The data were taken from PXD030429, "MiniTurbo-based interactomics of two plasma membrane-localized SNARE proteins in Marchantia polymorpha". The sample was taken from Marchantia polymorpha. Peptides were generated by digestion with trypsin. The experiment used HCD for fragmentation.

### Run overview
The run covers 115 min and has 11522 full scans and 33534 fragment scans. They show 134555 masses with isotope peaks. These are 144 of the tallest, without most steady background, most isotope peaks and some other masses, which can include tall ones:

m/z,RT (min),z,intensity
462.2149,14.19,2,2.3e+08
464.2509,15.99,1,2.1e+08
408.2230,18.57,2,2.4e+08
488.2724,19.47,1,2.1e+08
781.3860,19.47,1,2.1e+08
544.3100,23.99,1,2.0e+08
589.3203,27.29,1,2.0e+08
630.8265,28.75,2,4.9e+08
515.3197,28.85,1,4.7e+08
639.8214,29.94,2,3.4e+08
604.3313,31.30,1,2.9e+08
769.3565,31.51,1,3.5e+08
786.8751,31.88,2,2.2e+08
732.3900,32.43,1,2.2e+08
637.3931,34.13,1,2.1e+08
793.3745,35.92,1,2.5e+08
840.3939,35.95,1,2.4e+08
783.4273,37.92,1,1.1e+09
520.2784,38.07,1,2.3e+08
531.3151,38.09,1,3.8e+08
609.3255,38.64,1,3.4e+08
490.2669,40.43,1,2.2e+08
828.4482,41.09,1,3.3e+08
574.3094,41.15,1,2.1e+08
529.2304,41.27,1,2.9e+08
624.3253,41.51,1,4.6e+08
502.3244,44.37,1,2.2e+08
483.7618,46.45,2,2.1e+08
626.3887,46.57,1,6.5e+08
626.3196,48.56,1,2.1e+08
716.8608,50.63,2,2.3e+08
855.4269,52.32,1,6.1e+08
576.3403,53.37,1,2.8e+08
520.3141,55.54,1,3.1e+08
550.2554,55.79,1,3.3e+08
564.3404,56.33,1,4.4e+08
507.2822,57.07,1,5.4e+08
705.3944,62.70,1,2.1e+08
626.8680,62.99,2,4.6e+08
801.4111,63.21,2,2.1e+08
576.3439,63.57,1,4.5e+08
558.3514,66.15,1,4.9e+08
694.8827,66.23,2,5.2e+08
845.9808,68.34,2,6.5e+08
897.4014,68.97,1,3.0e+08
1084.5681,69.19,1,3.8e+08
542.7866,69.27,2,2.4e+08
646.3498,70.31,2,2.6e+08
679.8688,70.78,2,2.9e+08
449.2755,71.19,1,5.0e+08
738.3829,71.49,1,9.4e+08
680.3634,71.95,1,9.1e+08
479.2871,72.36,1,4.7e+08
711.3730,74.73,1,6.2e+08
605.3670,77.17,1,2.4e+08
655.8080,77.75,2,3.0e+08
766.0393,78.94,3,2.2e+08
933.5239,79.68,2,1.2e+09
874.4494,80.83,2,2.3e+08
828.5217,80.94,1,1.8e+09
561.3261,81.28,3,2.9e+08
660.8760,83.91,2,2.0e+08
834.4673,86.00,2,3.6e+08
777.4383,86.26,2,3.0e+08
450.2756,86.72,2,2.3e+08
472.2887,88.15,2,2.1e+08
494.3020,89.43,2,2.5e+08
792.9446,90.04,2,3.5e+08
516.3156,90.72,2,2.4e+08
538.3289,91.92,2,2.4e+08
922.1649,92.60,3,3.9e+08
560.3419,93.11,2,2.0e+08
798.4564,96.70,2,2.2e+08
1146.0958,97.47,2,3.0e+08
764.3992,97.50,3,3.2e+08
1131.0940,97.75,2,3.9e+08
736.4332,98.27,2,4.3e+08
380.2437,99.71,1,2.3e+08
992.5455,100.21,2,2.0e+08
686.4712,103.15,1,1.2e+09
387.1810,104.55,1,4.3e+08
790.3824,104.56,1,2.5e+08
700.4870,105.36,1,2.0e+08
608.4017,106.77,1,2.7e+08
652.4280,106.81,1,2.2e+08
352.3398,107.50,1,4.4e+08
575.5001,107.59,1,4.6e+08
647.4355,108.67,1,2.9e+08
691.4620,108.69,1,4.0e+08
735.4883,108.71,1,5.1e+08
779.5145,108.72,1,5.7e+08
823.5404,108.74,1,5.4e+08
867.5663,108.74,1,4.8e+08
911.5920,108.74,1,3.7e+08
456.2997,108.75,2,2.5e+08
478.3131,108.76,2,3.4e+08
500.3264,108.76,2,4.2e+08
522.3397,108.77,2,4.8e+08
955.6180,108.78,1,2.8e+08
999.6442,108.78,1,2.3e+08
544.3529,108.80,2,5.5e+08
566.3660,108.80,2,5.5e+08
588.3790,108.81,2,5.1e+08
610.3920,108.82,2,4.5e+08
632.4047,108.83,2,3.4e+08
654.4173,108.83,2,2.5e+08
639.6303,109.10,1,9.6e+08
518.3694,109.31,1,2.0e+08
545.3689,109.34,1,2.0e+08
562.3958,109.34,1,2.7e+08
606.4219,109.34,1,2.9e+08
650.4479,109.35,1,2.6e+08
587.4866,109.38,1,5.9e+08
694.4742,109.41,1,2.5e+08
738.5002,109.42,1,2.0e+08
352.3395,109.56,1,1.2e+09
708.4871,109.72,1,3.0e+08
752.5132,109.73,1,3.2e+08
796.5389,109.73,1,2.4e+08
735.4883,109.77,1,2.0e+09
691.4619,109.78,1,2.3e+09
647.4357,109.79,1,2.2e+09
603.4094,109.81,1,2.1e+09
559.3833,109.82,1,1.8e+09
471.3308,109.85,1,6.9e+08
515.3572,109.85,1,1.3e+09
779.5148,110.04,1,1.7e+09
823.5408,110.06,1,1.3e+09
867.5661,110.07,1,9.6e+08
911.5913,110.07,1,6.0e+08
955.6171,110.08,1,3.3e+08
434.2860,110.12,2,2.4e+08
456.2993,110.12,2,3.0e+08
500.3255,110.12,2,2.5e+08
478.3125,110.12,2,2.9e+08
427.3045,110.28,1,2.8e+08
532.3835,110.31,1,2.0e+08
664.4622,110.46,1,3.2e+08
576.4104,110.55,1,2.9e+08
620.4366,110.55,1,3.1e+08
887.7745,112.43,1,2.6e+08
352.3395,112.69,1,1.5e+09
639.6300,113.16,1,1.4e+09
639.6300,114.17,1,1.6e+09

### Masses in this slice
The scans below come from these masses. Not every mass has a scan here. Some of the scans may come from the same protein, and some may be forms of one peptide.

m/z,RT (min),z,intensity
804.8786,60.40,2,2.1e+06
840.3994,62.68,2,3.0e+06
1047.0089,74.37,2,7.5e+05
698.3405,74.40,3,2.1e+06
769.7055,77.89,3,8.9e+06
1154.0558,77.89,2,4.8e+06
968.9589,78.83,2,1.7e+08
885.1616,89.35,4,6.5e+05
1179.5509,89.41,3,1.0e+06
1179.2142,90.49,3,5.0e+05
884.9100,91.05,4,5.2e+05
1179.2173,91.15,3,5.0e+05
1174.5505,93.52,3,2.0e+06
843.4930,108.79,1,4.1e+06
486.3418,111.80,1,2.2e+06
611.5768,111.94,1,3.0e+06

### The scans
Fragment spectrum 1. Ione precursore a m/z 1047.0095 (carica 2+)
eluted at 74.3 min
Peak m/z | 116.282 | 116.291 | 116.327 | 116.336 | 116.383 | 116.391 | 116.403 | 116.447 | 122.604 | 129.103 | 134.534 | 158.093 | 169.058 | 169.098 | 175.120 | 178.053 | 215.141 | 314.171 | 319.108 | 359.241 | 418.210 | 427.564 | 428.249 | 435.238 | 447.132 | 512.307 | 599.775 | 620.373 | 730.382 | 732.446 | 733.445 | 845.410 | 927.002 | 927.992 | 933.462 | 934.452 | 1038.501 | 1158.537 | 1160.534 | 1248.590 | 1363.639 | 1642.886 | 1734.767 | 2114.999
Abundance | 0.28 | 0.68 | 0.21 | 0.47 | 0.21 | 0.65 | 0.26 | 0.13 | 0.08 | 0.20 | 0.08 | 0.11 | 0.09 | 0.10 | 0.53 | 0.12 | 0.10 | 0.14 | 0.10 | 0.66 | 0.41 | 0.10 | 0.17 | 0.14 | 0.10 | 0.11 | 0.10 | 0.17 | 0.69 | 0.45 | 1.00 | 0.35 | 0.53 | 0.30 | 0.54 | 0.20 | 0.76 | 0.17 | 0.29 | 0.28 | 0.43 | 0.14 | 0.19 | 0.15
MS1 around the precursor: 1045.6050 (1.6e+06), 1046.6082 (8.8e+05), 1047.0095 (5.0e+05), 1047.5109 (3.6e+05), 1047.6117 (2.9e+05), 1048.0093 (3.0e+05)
Interpretation: RWAALGYDISDDQQDIAR
Chance of being right: 0.90
Source protein: Ribulose bisphosphate carboxylase/oxygenase activase, chloroplastic (AXG93_3242s1460, A0A176WIP6)
Assigned peaks: {"158.093": "y1-NH3", "175.120": "y1", "359.241": "y3", "730.382": "y6", "845.410": "y7", "933.462": "b8", "1038.501": "p-NH3^2", "1160.534": "y10", "1248.590": "b11", "1363.639": "b12", "1734.767": "b15"}

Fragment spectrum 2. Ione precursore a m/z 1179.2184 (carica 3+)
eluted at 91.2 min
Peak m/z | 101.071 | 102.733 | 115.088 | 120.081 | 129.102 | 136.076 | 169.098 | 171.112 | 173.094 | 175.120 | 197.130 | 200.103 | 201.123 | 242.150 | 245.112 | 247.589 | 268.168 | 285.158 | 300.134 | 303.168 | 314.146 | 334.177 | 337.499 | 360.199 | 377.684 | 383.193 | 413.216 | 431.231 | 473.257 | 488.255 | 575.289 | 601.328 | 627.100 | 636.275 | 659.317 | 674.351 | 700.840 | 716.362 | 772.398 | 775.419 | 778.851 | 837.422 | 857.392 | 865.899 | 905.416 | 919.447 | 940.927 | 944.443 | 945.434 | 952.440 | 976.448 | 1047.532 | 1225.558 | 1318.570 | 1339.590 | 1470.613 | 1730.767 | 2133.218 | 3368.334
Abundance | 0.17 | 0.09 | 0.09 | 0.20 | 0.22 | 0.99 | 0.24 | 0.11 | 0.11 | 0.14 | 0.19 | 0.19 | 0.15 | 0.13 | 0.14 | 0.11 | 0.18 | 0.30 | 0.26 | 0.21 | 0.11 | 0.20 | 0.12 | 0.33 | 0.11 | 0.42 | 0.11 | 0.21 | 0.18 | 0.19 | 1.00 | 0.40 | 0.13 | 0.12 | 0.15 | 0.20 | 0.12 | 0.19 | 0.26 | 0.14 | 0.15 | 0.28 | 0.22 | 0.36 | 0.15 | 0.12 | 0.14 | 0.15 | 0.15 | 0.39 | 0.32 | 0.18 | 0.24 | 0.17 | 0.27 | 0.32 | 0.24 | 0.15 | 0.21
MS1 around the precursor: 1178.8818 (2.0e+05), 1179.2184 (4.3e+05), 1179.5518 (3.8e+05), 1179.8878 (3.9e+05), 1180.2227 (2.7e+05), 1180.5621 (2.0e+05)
Interpretation: GKGMVDALFQGATGM(+15.99)GTQNAIMNSWDYVSQGQR picked at isotope +1
Chance of being right: 0.85
Source protein: Ribulose bisphosphate carboxylase/oxygenase activase, chloroplastic (AXG93_3242s1460, A0A176WIP6)
Assigned peaks: {"101.071": "immonium Q", "120.081": "immonium F", "136.076": "immonium Y", "169.098": "b2-NH3", "175.120": "y1", "314.146": "internal QNA", "360.199": "y3", "473.257": "b5", "488.255": "y4", "575.289": "y5", "659.317": "b7", "674.351": "y6", "772.398": "b8", "837.422": "y7", "940.927": "b19^2", "952.440": "y8", "976.448": "b20^2", "1047.532": "b10", "1225.558": "y10", "1339.590": "y11", "1730.767": "y32-NH3^2"}

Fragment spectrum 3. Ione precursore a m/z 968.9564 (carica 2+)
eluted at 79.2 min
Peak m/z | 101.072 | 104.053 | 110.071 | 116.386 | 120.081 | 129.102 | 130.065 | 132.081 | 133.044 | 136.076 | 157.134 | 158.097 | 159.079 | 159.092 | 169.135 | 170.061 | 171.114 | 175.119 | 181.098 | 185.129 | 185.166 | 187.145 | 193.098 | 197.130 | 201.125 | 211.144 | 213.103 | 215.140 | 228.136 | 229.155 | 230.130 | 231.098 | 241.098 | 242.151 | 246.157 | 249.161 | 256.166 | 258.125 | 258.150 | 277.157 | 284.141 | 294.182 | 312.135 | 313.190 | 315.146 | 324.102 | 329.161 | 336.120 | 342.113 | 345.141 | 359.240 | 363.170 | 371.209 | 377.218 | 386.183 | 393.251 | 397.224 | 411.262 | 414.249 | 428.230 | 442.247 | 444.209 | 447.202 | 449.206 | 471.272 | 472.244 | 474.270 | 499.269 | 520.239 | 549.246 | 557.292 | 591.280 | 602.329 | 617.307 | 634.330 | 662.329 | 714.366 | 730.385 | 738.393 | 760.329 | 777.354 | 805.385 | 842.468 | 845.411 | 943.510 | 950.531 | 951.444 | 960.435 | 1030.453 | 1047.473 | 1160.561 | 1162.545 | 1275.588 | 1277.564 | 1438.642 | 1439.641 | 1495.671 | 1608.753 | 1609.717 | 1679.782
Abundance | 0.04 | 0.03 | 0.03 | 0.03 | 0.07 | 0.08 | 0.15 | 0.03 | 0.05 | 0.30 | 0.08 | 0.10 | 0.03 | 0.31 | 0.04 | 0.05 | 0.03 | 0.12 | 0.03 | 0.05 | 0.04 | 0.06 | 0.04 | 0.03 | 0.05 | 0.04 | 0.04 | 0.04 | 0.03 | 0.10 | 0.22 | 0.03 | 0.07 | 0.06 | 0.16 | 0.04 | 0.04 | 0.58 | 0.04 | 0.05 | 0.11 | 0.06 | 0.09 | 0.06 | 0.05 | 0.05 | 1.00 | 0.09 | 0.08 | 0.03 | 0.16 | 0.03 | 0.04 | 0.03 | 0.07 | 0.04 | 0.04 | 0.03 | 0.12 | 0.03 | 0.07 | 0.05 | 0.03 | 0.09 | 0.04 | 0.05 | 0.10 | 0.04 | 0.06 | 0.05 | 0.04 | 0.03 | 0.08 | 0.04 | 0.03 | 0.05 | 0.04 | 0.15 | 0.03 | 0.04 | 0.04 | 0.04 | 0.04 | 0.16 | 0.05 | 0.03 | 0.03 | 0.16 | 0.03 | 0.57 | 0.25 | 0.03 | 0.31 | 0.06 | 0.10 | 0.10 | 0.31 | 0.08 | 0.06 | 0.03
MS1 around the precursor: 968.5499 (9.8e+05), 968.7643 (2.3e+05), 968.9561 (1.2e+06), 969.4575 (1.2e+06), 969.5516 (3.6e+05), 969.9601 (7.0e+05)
Relative to scan 1, the neutral mass is about 156.11 Da lighter. Recurring here: that scan's y1, y3, y6 and y7. Moved by the same mass: that scan's b8 to 777.354 (b7 here).
Interpretation: WAALGYDISDDQQDIAR
Chance of being right: 0.99
Source protein: Ribulose bisphosphate carboxylase/oxygenase activase, chloroplastic (AXG93_3242s1460, A0A176WIP6)
Assigned peaks: {"101.072": "immonium Q", "136.076": "immonium Y", "157.134": "internal AL-CO", "159.092": "immonium W", "171.114": "internal LG", "175.119": "y1", "185.129": "internal AL", "201.125": "internal IS", "230.130": "a2", "242.151": "internal ALG", "246.157": "y2", "256.166": "internal AAL", "258.125": "b2", "313.190": "internal AALG", "329.161": "b3", "336.120": "internal GYD", "359.240": "y3", "414.249": "a4", "442.247": "b4", "449.206": "internal LGYD", "471.272": "a5", "474.270": "y4", "499.269": "b5", "602.329": "y5", "662.329": "b6", "730.385": "y6", "777.354": "b7", "845.411": "y7", "960.435": "y8", "1030.453": "y9-NH3", "1047.473": "y9", "1160.561": "y10", "1275.588": "y11", "1438.642": "y12", "1439.641": "y12+i", "1495.671": "y13", "1608.753": "y14", "1679.782": "y15"}

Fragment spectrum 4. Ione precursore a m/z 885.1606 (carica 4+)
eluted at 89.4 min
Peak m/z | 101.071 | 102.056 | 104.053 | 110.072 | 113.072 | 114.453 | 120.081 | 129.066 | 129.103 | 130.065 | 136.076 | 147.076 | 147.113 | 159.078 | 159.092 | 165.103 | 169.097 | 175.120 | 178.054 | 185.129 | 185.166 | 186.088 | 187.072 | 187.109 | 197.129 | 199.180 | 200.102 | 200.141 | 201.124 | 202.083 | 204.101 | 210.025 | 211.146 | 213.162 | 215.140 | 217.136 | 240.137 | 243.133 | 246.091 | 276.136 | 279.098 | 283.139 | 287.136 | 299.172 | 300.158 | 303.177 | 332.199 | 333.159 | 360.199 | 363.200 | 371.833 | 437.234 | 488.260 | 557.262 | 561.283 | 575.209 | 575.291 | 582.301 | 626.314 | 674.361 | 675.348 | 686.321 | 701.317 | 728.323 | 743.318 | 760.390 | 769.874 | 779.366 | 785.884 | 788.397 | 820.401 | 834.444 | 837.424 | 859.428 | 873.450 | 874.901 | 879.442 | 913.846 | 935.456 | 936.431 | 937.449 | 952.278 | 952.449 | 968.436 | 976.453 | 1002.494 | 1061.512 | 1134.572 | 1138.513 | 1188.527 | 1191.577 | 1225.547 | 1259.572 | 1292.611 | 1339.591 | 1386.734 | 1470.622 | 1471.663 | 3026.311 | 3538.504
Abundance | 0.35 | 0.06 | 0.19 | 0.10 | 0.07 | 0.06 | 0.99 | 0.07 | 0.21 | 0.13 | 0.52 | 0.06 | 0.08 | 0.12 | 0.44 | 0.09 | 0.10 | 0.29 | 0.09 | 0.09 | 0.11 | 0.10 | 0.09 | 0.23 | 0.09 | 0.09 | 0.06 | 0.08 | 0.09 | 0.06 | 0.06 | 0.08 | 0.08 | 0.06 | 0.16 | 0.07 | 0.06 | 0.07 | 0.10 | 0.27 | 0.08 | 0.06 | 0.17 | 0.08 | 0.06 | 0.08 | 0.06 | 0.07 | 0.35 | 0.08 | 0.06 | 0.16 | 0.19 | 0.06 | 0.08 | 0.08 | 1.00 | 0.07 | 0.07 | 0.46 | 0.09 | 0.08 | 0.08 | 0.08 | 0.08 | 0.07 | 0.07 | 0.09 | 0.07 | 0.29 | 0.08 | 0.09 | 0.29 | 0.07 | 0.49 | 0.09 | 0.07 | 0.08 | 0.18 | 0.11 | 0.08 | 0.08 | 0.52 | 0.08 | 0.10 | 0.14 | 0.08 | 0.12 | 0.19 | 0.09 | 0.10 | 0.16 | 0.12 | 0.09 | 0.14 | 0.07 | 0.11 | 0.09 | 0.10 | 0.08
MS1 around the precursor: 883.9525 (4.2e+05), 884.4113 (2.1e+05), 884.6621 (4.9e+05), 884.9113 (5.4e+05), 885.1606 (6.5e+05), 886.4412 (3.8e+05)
Interpretation: GKGM(+15.99)VDALFQGATGMGTQNAIMNSWDYVSQGQR picked at isotope +3
Chance of being right: 0.85
Other candidates: GKGM(+15.99)VDALFQGATGMGTQN(+0.98)AIMNSWDYVSQGQR picked at isotope +2 0.10
Source protein: Ribulose bisphosphate carboxylase/oxygenase activase, chloroplastic (AXG93_3242s1460, A0A176WIP6)
Assigned peaks (best match): {"101.071": "immonium Q", "104.053": "immonium M", "113.072": "b3-H2O^2", "120.081": "immonium F", "129.066": "internal GA", "136.076": "immonium Y", "159.078": "internal TG", "159.092": "immonium W", "169.097": "b2-NH3", "175.120": "y1", "185.129": "internal AL", "186.088": "internal QG", "187.072": "internal DA", "187.109": "internal VS", "202.083": "internal NS", "246.091": "internal MN", "276.136": "internal FQ", "279.098": "internal DY", "287.136": "internal GTQ", "299.172": "internal NAI", "300.158": "internal DAL", "303.177": "y2", "332.199": "internal ALF", "333.159": "internal KGM(+15.99)", "360.199": "y3", "488.260": "y4", "575.291": "y5", "674.361": "y6", "788.397": "b8", "820.401": "y7-NH3", "837.424": "y7", "874.901": "b18-H2O^2", "935.456": "b9", "952.449": "y8", "976.453": "b20^2", "1138.513": "y9", "1191.577": "b12", "1225.547": "y10", "1292.611": "b13", "1339.591": "y11", "1470.622": "y12", "1471.663": "b28-H2O^2"}

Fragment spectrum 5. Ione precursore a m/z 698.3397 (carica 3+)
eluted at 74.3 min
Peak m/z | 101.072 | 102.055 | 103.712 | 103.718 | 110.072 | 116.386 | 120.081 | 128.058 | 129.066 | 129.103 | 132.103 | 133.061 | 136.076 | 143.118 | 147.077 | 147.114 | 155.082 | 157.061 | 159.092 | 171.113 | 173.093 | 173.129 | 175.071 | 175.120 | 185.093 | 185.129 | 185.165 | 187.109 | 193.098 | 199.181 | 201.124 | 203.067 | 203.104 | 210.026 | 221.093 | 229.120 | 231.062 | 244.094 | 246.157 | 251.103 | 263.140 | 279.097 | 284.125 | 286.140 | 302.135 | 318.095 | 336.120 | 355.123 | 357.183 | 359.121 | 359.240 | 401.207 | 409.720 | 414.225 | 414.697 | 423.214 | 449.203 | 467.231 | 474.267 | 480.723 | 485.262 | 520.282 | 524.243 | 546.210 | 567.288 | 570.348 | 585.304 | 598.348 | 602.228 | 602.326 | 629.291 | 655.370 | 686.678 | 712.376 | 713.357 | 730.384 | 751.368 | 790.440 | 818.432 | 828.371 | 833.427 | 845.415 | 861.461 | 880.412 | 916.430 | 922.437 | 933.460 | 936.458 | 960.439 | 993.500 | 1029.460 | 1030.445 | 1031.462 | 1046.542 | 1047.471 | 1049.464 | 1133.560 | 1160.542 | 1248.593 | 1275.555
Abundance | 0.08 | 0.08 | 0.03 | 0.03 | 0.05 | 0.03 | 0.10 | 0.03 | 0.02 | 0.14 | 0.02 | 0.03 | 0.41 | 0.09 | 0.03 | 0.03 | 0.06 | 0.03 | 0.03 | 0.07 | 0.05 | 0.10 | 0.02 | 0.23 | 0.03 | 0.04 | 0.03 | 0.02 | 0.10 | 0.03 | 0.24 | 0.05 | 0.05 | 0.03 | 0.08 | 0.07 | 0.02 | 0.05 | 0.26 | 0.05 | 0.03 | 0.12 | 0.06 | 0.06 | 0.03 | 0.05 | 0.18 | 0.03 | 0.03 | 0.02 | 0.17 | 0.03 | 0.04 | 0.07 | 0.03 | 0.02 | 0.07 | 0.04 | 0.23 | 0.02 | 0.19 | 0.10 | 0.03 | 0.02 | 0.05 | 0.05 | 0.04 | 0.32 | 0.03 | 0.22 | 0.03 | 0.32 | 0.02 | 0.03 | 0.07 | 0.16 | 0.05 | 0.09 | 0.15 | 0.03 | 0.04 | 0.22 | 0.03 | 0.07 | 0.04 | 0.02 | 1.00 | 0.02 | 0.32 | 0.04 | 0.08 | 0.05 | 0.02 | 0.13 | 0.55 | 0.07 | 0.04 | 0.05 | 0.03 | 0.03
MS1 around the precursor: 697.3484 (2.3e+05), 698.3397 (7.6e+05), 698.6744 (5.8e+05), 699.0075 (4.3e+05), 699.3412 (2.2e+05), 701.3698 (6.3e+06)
Same neutral mass as scan 1, at another charge and at about the same time. Shared peaks include that scan's b8, b11, y1, y3, y6 and y7.
Interpretation: RWAALGYDISDDQQDIAR
Chance of being right: 0.99
Source protein: Ribulose bisphosphate carboxylase/oxygenase activase, chloroplastic (AXG93_3242s1460, A0A176WIP6)
Assigned peaks: {"101.072": "immonium Q", "136.076": "immonium Y", "143.118": "internal LG-CO", "159.092": "immonium W", "171.113": "internal LG", "173.129": "internal IS-CO", "175.071": "internal SD-CO", "175.120": "y1", "185.129": "internal AL", "193.098": "internal GY-CO", "201.124": "internal IS", "203.067": "internal SD", "221.093": "internal GY", "229.120": "internal DI", "231.062": "internal DD", "244.094": "internal DQ", "246.157": "y2", "251.103": "internal YD-CO", "279.097": "internal YD", "318.095": "internal SDD", "336.120": "internal GYD", "357.183": "y6-NH3^2", "359.121": "internal DDQ", "359.240": "y3", "401.207": "b7-NH3^2", "409.720": "b7^2", "414.225": "b3", "414.697": "y7-NH3^2", "423.214": "y7^2", "449.203": "internal LGYD", "467.231": "b8^2", "474.267": "y4", "480.723": "y8^2", "485.262": "b4", "524.243": "y9^2", "567.288": "b10^2", "570.348": "a5", "585.304": "y5-NH3", "598.348": "b5", "602.326": "y5", "629.291": "y11-H2O^2", "655.370": "b6", "712.376": "y6-H2O", "713.357": "y6-NH3", "730.384": "y6", "790.440": "a7", "818.432": "b7", "845.415": "y7", "916.430": "b8-NH3", "933.460": "b8", "960.439": "y8", "1029.460": "y9-H2O", "1030.445": "y9-NH3", "1046.542": "b9", "1047.471": "y9", "1248.593": "b11"}

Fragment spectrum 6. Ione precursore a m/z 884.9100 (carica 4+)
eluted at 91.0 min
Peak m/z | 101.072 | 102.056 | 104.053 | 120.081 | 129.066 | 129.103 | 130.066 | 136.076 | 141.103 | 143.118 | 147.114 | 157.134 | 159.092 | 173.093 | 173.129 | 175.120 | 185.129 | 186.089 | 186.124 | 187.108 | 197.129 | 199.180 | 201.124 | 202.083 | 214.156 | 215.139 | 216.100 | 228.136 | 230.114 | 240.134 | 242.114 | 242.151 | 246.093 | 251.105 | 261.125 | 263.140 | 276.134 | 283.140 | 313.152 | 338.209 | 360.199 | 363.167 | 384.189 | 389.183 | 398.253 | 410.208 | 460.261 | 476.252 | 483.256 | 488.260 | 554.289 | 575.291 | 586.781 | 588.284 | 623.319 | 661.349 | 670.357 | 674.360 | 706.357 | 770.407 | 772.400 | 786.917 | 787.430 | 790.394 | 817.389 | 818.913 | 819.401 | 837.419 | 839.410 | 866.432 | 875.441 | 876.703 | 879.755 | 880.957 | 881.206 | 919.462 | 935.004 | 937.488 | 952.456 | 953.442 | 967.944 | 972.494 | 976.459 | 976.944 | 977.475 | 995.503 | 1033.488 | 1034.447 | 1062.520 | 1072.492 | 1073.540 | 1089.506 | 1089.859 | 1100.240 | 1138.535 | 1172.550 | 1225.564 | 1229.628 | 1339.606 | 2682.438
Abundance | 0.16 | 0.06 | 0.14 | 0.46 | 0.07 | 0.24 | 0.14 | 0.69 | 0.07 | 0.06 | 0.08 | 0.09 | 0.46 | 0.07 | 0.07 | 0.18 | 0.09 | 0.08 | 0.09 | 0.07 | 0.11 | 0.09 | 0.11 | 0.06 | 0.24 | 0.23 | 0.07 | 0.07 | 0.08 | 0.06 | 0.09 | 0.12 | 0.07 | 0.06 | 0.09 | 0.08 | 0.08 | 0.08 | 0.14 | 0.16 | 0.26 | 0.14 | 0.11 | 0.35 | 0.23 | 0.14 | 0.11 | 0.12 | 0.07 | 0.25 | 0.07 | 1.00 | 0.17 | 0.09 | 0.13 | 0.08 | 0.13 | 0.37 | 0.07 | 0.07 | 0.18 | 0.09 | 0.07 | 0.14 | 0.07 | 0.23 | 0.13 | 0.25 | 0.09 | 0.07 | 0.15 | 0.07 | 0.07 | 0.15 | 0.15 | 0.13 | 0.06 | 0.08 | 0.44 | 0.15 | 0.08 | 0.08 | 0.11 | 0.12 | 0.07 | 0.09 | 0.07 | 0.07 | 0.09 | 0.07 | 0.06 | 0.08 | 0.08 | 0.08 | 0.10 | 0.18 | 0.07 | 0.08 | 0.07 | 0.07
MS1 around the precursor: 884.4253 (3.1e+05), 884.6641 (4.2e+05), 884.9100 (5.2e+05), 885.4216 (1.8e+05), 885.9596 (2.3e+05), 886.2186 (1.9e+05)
Interpretation: GKGMVDALFQGATGM(+15.99)GTQN(+0.98)AIMNSWDYVSQGQR picked at isotope +1
Chance of being right: 0.45
Other candidates: GKGMVDALFQGATGM(+15.99)GTQNAIMNSWDYVSQGQR picked at isotope +2 0.15; GKGMVDALFQGATGM(+15.99)GTQ(+0.98)NAIMNSWDYVSQGQR picked at isotope +1 0.15; GKGMVDALFQ(+0.98)GATGM(+15.99)GTQNAIMNSWDYVSQGQR picked at isotope +1 0.10
Source protein: Ribulose bisphosphate carboxylase/oxygenase activase, chloroplastic (AXG93_3242s1460, A0A176WIP6)
Assigned peaks (best match): {"101.072": "immonium Q", "104.053": "immonium M", "120.081": "immonium F", "129.066": "internal GA", "136.076": "immonium Y", "157.134": "internal AL-CO", "159.092": "immonium W", "173.093": "internal AT", "175.120": "y1", "185.129": "internal AL", "186.089": "internal QG", "186.124": "b2", "187.108": "internal VS", "202.083": "internal NS", "216.100": "internal SQ", "230.114": "internal TQ", "246.093": "internal MN", "263.140": "internal YV", "276.134": "internal FQ", "360.199": "y3", "410.208": "y7-H2O^2", "488.260": "y4", "575.291": "y5", "588.284": "b6", "674.360": "y6", "772.400": "b8", "819.401": "y7-H2O", "837.419": "y7", "919.462": "b9", "952.456": "y8", "967.944": "b20-H2O^2", "976.944": "b20^2", "1033.488": "b21^2", "1138.535": "y9", "1225.564": "y10", "1339.606": "y11"}

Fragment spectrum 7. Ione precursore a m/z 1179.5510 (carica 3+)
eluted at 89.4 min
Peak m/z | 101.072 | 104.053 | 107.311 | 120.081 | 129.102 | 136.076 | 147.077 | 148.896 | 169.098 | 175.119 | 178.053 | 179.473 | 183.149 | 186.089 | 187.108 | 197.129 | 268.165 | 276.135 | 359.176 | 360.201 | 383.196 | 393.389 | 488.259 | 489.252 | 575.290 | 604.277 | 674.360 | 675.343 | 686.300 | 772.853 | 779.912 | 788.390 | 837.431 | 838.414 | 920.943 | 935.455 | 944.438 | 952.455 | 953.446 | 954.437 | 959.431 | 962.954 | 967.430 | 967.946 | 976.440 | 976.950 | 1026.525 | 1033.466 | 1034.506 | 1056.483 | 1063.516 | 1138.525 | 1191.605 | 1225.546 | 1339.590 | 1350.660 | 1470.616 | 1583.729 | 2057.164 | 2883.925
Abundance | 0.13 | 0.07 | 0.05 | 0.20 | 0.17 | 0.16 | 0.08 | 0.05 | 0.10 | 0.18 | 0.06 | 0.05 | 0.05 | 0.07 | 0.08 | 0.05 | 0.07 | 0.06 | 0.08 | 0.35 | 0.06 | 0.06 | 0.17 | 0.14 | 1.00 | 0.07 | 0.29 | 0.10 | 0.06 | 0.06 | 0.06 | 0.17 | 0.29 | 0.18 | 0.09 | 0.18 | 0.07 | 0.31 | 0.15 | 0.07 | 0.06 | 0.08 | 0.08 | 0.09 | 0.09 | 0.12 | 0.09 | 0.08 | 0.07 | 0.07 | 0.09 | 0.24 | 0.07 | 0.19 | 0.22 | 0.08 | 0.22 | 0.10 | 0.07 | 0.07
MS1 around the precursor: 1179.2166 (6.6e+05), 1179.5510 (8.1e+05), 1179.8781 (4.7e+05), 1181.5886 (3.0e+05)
Interpretation: GKGM(+15.99)VDALFQGATGMGTQNAIMNSWDYVSQGQR picked at isotope +2
Chance of being right: 0.95
Source protein: Ribulose bisphosphate carboxylase/oxygenase activase, chloroplastic (AXG93_3242s1460, A0A176WIP6)
Assigned peaks: {"101.072": "immonium Q", "104.053": "immonium M", "120.081": "immonium F", "136.076": "immonium Y", "169.098": "b2-NH3", "175.119": "y1", "186.089": "internal QG", "187.108": "internal VS", "276.135": "internal FQ", "359.176": "internal IMN", "360.201": "y3", "488.259": "y4", "489.252": "b5", "575.290": "y5", "604.277": "b6", "674.360": "y6", "675.343": "b14^2", "788.390": "b8", "837.431": "y7", "935.455": "b9", "952.455": "y8", "967.430": "b20-H2O^2", "967.946": "b20-NH3^2", "976.440": "b20^2", "976.950": "b20^2+i", "1063.516": "b10", "1138.525": "y9", "1191.605": "b12", "1225.546": "y10", "1339.590": "y11", "1470.616": "y12", "1583.729": "y13"}

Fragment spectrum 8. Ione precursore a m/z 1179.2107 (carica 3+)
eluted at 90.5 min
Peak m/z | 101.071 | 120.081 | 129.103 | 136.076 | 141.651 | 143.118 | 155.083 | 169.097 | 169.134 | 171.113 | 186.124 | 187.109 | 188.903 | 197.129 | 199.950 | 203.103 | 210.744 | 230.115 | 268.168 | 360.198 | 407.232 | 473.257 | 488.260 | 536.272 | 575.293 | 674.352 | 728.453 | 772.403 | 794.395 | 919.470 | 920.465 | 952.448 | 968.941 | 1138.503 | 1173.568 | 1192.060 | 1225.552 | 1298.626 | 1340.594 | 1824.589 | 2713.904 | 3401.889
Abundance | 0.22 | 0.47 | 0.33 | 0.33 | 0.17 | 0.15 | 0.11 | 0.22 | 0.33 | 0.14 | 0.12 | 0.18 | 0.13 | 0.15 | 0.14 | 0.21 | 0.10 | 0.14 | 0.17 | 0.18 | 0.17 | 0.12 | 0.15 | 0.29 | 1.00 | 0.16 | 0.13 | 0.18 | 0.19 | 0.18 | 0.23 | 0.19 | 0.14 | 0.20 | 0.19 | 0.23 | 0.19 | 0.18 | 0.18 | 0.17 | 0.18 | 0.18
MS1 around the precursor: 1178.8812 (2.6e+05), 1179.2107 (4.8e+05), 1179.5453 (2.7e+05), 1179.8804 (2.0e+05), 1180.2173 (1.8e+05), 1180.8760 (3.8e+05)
Interpretation: GKGMVDALFQGATGM(+15.99)GTQNAIMN(+0.98)SWDYVSQGQR
Chance of being right: 0.75
Other candidates: GKGMVDALFQGATGMGTQNAIM(+15.99)NSWDYVSQGQR picked at isotope +1 0.10
Source protein: Ribulose bisphosphate carboxylase/oxygenase activase, chloroplastic (AXG93_3242s1460, A0A176WIP6)
Assigned peaks (best match): {"101.071": "immonium Q", "120.081": "immonium F", "136.076": "immonium Y", "169.097": "b2-NH3", "186.124": "b2", "187.109": "internal VS", "230.115": "internal TQ", "360.198": "y3", "473.257": "b5", "488.260": "y4", "575.293": "y5", "674.352": "y6", "772.403": "b8", "919.470": "b9", "952.448": "y8", "1225.552": "y10", "1340.594": "y11"}

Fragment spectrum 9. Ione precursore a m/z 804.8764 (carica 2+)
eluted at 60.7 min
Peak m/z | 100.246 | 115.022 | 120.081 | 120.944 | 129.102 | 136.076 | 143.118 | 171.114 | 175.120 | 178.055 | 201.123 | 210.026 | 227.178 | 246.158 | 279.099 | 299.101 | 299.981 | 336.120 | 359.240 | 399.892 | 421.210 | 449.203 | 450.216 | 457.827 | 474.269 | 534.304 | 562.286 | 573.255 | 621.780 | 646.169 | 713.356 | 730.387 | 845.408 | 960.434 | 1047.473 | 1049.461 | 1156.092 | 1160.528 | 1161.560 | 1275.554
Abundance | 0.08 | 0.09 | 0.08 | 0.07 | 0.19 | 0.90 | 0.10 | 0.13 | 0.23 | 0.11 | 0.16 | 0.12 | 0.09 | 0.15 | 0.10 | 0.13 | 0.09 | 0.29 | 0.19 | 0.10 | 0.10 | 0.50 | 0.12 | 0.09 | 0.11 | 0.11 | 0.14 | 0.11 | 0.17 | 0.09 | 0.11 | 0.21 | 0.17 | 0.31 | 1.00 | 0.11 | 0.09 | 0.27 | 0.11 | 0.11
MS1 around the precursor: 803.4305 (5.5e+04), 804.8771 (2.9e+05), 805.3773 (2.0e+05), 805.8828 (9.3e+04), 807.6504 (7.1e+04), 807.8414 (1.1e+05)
Compared with scan 3, this peptide measures about 328.16 Da lighter. The peaks in common include that scan's y1, y2, y3, y4, y6, y7, y8 and y9. Shifted by that mass: that scan's b5 to 171.114 (b2 here), b7 to 449.203 (b4 here).
Interpretation: LGYDISDDQQDIAR
Chance of being right: 0.99
Source protein: Ribulose bisphosphate carboxylase/oxygenase activase, chloroplastic (AXG93_3242s1460, A0A176WIP6)
Assigned peaks: {"136.076": "immonium Y", "143.118": "a2", "171.114": "b2", "175.120": "y1", "201.123": "internal IS", "246.158": "y2", "279.099": "internal YD", "336.120": "internal GYD", "359.240": "y3", "421.210": "a4", "449.203": "b4", "474.269": "y4", "562.286": "b5", "713.356": "y6-NH3", "730.387": "y6", "845.408": "y7", "960.434": "y8", "1047.473": "y9"}

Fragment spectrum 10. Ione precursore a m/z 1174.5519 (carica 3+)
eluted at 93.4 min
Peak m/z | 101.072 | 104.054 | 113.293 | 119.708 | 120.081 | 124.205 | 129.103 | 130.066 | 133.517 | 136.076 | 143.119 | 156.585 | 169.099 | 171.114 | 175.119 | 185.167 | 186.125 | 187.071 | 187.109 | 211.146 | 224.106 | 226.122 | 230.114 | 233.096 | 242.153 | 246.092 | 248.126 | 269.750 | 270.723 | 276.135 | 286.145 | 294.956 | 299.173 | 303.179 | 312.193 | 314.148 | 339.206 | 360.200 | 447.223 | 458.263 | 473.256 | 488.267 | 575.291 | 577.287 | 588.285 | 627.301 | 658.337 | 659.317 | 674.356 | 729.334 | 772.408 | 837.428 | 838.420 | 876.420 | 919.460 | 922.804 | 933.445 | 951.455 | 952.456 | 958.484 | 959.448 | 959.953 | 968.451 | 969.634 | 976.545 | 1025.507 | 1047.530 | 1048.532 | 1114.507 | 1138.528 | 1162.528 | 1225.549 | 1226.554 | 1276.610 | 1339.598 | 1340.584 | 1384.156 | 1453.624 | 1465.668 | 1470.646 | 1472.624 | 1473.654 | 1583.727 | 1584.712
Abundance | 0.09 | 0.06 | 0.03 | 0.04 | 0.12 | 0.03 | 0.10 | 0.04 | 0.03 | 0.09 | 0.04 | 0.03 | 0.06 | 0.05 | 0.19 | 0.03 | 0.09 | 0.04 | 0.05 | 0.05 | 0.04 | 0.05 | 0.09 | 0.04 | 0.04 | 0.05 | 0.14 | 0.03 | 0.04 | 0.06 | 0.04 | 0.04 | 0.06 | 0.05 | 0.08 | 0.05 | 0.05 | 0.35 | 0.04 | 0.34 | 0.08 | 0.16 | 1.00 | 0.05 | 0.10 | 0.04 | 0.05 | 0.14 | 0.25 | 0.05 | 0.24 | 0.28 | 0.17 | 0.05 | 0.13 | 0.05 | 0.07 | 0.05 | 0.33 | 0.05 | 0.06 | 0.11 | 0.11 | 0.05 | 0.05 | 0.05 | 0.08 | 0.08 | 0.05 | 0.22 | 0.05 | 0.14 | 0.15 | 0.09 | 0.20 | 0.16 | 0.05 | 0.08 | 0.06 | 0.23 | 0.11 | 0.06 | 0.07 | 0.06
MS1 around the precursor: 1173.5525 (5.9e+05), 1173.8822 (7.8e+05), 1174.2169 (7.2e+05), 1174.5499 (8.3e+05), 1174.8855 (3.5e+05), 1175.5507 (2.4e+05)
Interpretation: GKGMVDALFQGATGMGTQNAIMNSWDYVSQGQR picked at isotope +3
Chance of being right: 0.95
Source protein: Ribulose bisphosphate carboxylase/oxygenase activase, chloroplastic (AXG93_3242s1460, A0A176WIP6)
Assigned peaks: {"101.072": "immonium Q", "104.054": "immonium M", "120.081": "immonium F", "136.076": "immonium Y", "169.099": "b2-NH3", "175.119": "y1", "186.125": "b2", "187.071": "internal DA", "187.109": "internal VS", "226.122": "b3-NH3", "230.114": "internal TQ", "246.092": "internal MN", "276.135": "internal FQ", "299.173": "internal NAI", "303.179": "y2", "314.148": "internal QNA", "360.200": "y3", "447.223": "internal DALF", "473.256": "b5", "575.291": "y5", "588.285": "b6", "658.337": "b14-H2O^2", "659.317": "b7", "674.356": "y6", "772.408": "b8", "837.428": "y7", "919.460": "b9", "952.456": "y8", "959.448": "b20-H2O^2", "959.953": "b20-NH3^2", "968.451": "b20^2", "1047.530": "b10", "1048.532": "b10+i", "1138.528": "y9", "1225.549": "y10", "1226.554": "y10+i", "1339.598": "y11", "1453.624": "y12-NH3", "1470.646": "y12", "1583.727": "y13"}

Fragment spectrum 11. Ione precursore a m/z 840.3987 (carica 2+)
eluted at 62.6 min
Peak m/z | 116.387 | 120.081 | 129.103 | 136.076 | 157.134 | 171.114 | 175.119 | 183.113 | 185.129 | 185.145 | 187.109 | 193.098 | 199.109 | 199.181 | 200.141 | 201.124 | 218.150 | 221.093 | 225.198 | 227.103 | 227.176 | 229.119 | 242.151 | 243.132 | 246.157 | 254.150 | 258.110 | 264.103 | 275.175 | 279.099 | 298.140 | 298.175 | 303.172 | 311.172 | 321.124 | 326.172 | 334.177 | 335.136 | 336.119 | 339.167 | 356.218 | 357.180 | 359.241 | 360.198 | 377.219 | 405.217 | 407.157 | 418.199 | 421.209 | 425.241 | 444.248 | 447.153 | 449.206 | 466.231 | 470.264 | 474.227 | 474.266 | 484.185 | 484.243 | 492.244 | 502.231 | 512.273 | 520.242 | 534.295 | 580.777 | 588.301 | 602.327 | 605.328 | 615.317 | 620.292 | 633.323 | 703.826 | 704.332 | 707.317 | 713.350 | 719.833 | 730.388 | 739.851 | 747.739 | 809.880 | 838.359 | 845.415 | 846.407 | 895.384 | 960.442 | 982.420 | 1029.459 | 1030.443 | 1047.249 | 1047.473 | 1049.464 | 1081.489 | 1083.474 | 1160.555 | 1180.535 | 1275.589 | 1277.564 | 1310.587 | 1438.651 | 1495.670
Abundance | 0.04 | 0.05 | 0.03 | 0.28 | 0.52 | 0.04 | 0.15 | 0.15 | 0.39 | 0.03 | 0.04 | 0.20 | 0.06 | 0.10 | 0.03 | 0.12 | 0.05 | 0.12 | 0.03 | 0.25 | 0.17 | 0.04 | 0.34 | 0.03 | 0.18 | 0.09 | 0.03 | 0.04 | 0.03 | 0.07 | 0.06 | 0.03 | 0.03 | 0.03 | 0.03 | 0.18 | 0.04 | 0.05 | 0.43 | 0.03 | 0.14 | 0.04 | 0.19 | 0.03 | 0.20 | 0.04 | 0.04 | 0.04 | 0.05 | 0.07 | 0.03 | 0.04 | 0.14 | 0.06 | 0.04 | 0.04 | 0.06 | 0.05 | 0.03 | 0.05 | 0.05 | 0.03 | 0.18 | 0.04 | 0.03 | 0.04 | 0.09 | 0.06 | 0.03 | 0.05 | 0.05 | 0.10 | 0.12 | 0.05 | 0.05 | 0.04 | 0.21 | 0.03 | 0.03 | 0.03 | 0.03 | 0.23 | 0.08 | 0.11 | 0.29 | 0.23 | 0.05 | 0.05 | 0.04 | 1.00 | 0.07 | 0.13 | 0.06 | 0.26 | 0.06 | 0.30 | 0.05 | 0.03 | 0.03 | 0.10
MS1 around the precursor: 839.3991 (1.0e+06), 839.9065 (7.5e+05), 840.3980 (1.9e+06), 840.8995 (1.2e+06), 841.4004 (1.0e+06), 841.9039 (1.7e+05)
Relative to scan 9, the neutral mass is about 71.04 Da heavier. The peaks in common include that scan's y1, y2, y3, y4, y6, y7, y8 and y9. Moved by the same mass: that scan's b4 to 520.242 (b5 here), b5 to 633.323 (b6 here).
Interpretation: ALGYDISDDQQDIAR
Chance of being right: 0.99
Source protein: Ribulose bisphosphate carboxylase/oxygenase activase, chloroplastic (AXG93_3242s1460, A0A176WIP6)
Assigned peaks: {"136.076": "immonium Y", "157.134": "a2", "171.114": "internal LG", "175.119": "y1", "183.113": "internal IS-H2O", "185.129": "b2", "193.098": "internal GY-CO", "201.124": "internal IS", "221.093": "internal GY", "229.119": "internal DI", "242.151": "b3", "246.157": "y2", "279.099": "internal YD", "334.177": "internal LGY", "336.119": "internal GYD", "357.180": "internal QDI", "359.241": "y3", "377.219": "a4", "405.217": "b4", "449.206": "internal LGYD", "474.266": "y4", "492.244": "a5", "502.231": "b5-H2O", "520.242": "b5", "580.777": "y10^2", "602.327": "y5", "605.328": "a6", "615.317": "b6-H2O", "633.323": "b6", "719.833": "y12^2", "730.388": "y6", "845.415": "y7", "960.442": "y8", "1029.459": "y9-H2O", "1030.443": "y9-NH3", "1047.473": "y9", "1160.555": "y10", "1275.589": "y11", "1438.651": "y12", "1495.670": "y13"}

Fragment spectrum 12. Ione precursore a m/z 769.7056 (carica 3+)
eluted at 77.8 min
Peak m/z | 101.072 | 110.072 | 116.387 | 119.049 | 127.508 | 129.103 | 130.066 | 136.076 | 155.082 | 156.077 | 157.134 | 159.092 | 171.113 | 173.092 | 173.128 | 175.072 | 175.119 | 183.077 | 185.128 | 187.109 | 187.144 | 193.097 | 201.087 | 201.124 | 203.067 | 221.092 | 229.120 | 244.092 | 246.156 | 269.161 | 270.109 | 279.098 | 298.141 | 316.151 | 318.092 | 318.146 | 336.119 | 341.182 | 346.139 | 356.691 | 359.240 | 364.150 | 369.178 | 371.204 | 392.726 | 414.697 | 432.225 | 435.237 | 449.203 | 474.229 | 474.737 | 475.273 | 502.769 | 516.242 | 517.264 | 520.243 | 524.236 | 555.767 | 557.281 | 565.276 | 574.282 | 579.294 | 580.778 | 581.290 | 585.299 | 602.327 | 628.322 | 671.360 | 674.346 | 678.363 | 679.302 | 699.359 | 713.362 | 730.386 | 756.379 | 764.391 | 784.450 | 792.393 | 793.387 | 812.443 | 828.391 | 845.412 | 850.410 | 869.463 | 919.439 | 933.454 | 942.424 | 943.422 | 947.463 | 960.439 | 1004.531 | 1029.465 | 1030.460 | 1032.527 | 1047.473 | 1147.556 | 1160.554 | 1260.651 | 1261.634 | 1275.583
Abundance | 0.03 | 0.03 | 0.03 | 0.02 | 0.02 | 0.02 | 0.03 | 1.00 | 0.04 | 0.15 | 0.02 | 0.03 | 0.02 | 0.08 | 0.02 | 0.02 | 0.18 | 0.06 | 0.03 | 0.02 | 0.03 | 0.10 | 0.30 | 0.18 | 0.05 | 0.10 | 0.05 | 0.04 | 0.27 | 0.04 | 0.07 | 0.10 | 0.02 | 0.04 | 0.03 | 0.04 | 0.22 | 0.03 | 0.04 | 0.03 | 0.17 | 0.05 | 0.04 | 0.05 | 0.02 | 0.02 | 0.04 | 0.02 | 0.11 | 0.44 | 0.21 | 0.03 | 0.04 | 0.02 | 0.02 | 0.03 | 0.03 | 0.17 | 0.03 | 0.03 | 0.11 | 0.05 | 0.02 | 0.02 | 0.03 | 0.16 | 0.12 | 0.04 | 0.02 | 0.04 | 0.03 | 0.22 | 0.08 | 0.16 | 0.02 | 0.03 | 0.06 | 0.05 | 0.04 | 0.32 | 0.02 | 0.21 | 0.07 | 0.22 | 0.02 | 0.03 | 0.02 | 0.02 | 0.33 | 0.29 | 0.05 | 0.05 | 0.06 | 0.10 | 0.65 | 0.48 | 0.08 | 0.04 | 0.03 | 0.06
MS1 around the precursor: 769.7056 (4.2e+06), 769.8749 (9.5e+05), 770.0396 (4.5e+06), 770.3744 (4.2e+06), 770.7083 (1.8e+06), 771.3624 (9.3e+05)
Against scan 1, this peptide measures about 214.09 Da heavier. Shared peaks include scan 1's y1, y3, y6, y7 and y10. Shifted by that mass: that scan's b8 to 1147.556 (b10 here).
Interpretation: VDRWAALGYDISDDQQDIAR
Chance of being right: 0.99
Source protein: Ribulose bisphosphate carboxylase/oxygenase activase, chloroplastic (AXG93_3242s1460, A0A176WIP6)
Assigned peaks: {"101.072": "immonium Q", "136.076": "immonium Y", "157.134": "internal AL-CO", "159.092": "immonium W", "171.113": "internal LG", "173.128": "internal IS-CO", "175.072": "internal SD-CO", "175.119": "y1", "185.128": "internal AL", "187.109": "a2", "193.097": "internal GY-CO", "201.124": "internal IS", "203.067": "internal SD", "221.092": "internal GY", "229.120": "internal DI", "244.092": "internal DQ", "246.156": "y2", "279.098": "internal YD", "298.141": "internal DIS-H2O", "316.151": "internal DIS", "318.092": "internal SDD", "336.119": "internal GYD", "356.691": "y6-H2O^2", "359.240": "y3", "371.204": "b3", "414.697": "y7-NH3^2", "435.237": "b8^2", "449.203": "internal LGYD", "524.236": "y9^2", "557.281": "b4", "565.276": "b10-H2O^2", "574.282": "b10^2", "580.778": "y10^2", "585.299": "y5-NH3", "602.327": "y5", "628.322": "b5", "671.360": "a6", "699.359": "b6", "713.362": "y6-NH3", "730.386": "y6", "784.450": "a7", "812.443": "b7", "828.391": "y7-NH3", "845.412": "y7", "869.463": "b8", "942.424": "y8-H2O", "943.422": "y8-NH3", "960.439": "y8", "1004.531": "a9", "1029.465": "y9-H2O", "1030.460": "y9-H2O+i", "1032.527": "b9", "1047.473": "y9", "1147.556": "b10", "1160.554": "y10", "1260.651": "b11", "1275.583": "y11"}

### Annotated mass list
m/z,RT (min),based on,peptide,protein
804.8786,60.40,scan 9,LGYDISDDQQDIAR,"Ribulose bisphosphate carboxylase/oxygenase activase, chloroplastic (A0A176WIP6)"
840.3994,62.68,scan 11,ALGYDISDDQQDIAR,"Ribulose bisphosphate carboxylase/oxygenase activase, chloroplastic (A0A176WIP6)"
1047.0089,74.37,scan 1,RWAALGYDISDDQQDIAR,"Ribulose bisphosphate carboxylase/oxygenase activase, chloroplastic (A0A176WIP6)"
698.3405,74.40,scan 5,RWAALGYDISDDQQDIAR,"Ribulose bisphosphate carboxylase/oxygenase activase, chloroplastic (A0A176WIP6)"
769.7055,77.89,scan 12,VDRWAALGYDISDDQQDIAR,"Ribulose bisphosphate carboxylase/oxygenase activase, chloroplastic (A0A176WIP6)"
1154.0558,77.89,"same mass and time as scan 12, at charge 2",VDRWAALGYDISDDQQDIAR,"Ribulose bisphosphate carboxylase/oxygenase activase, chloroplastic (A0A176WIP6)"
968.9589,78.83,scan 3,WAALGYDISDDQQDIAR,"Ribulose bisphosphate carboxylase/oxygenase activase, chloroplastic (A0A176WIP6)"
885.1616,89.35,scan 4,GKGM(+15.99)VDALFQGATGMGTQNAIMNSWDYVSQGQR picked at isotope +3,"Ribulose bisphosphate carboxylase/oxygenase activase, chloroplastic (A0A176WIP6)"
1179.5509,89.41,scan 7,GKGM(+15.99)VDALFQGATGMGTQNAIMNSWDYVSQGQR picked at isotope +2,"Ribulose bisphosphate carboxylase/oxygenase activase, chloroplastic (A0A176WIP6)"
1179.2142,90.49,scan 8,GKGMVDALFQGATGM(+15.99)GTQNAIMN(+0.98)SWDYVSQGQR (modification uncertain),"Ribulose bisphosphate carboxylase/oxygenase activase, chloroplastic (A0A176WIP6)"
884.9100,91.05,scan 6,GKGMVDALFQGATGM(+15.99)GTQN(+0.98)AIMNSWDYVSQGQR picked at isotope +1 (uncertain),"Ribulose bisphosphate carboxylase/oxygenase activase, chloroplastic (A0A176WIP6)"
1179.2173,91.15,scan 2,GKGMVDALFQGATGM(+15.99)GTQNAIMNSWDYVSQGQR picked at isotope +1,"Ribulose bisphosphate carboxylase/oxygenase activase, chloroplastic (A0A176WIP6)"
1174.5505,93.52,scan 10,GKGMVDALFQGATGMGTQNAIMNSWDYVSQGQR picked at isotope +3,"Ribulose bisphosphate carboxylase/oxygenase activase, chloroplastic (A0A176WIP6)"
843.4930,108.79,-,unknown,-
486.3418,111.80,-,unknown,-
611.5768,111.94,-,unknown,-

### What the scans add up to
- Scans 1, 2, 3, 4, 5, 6, 7, 8, 9, 10, 11 and 12: 6 peptides of Ribulose bisphosphate carboxylase/oxygenase activase, chloroplastic (AXG93_3242s1460, A0A176WIP6). These scans cover residues 68-120 of its 479 residues.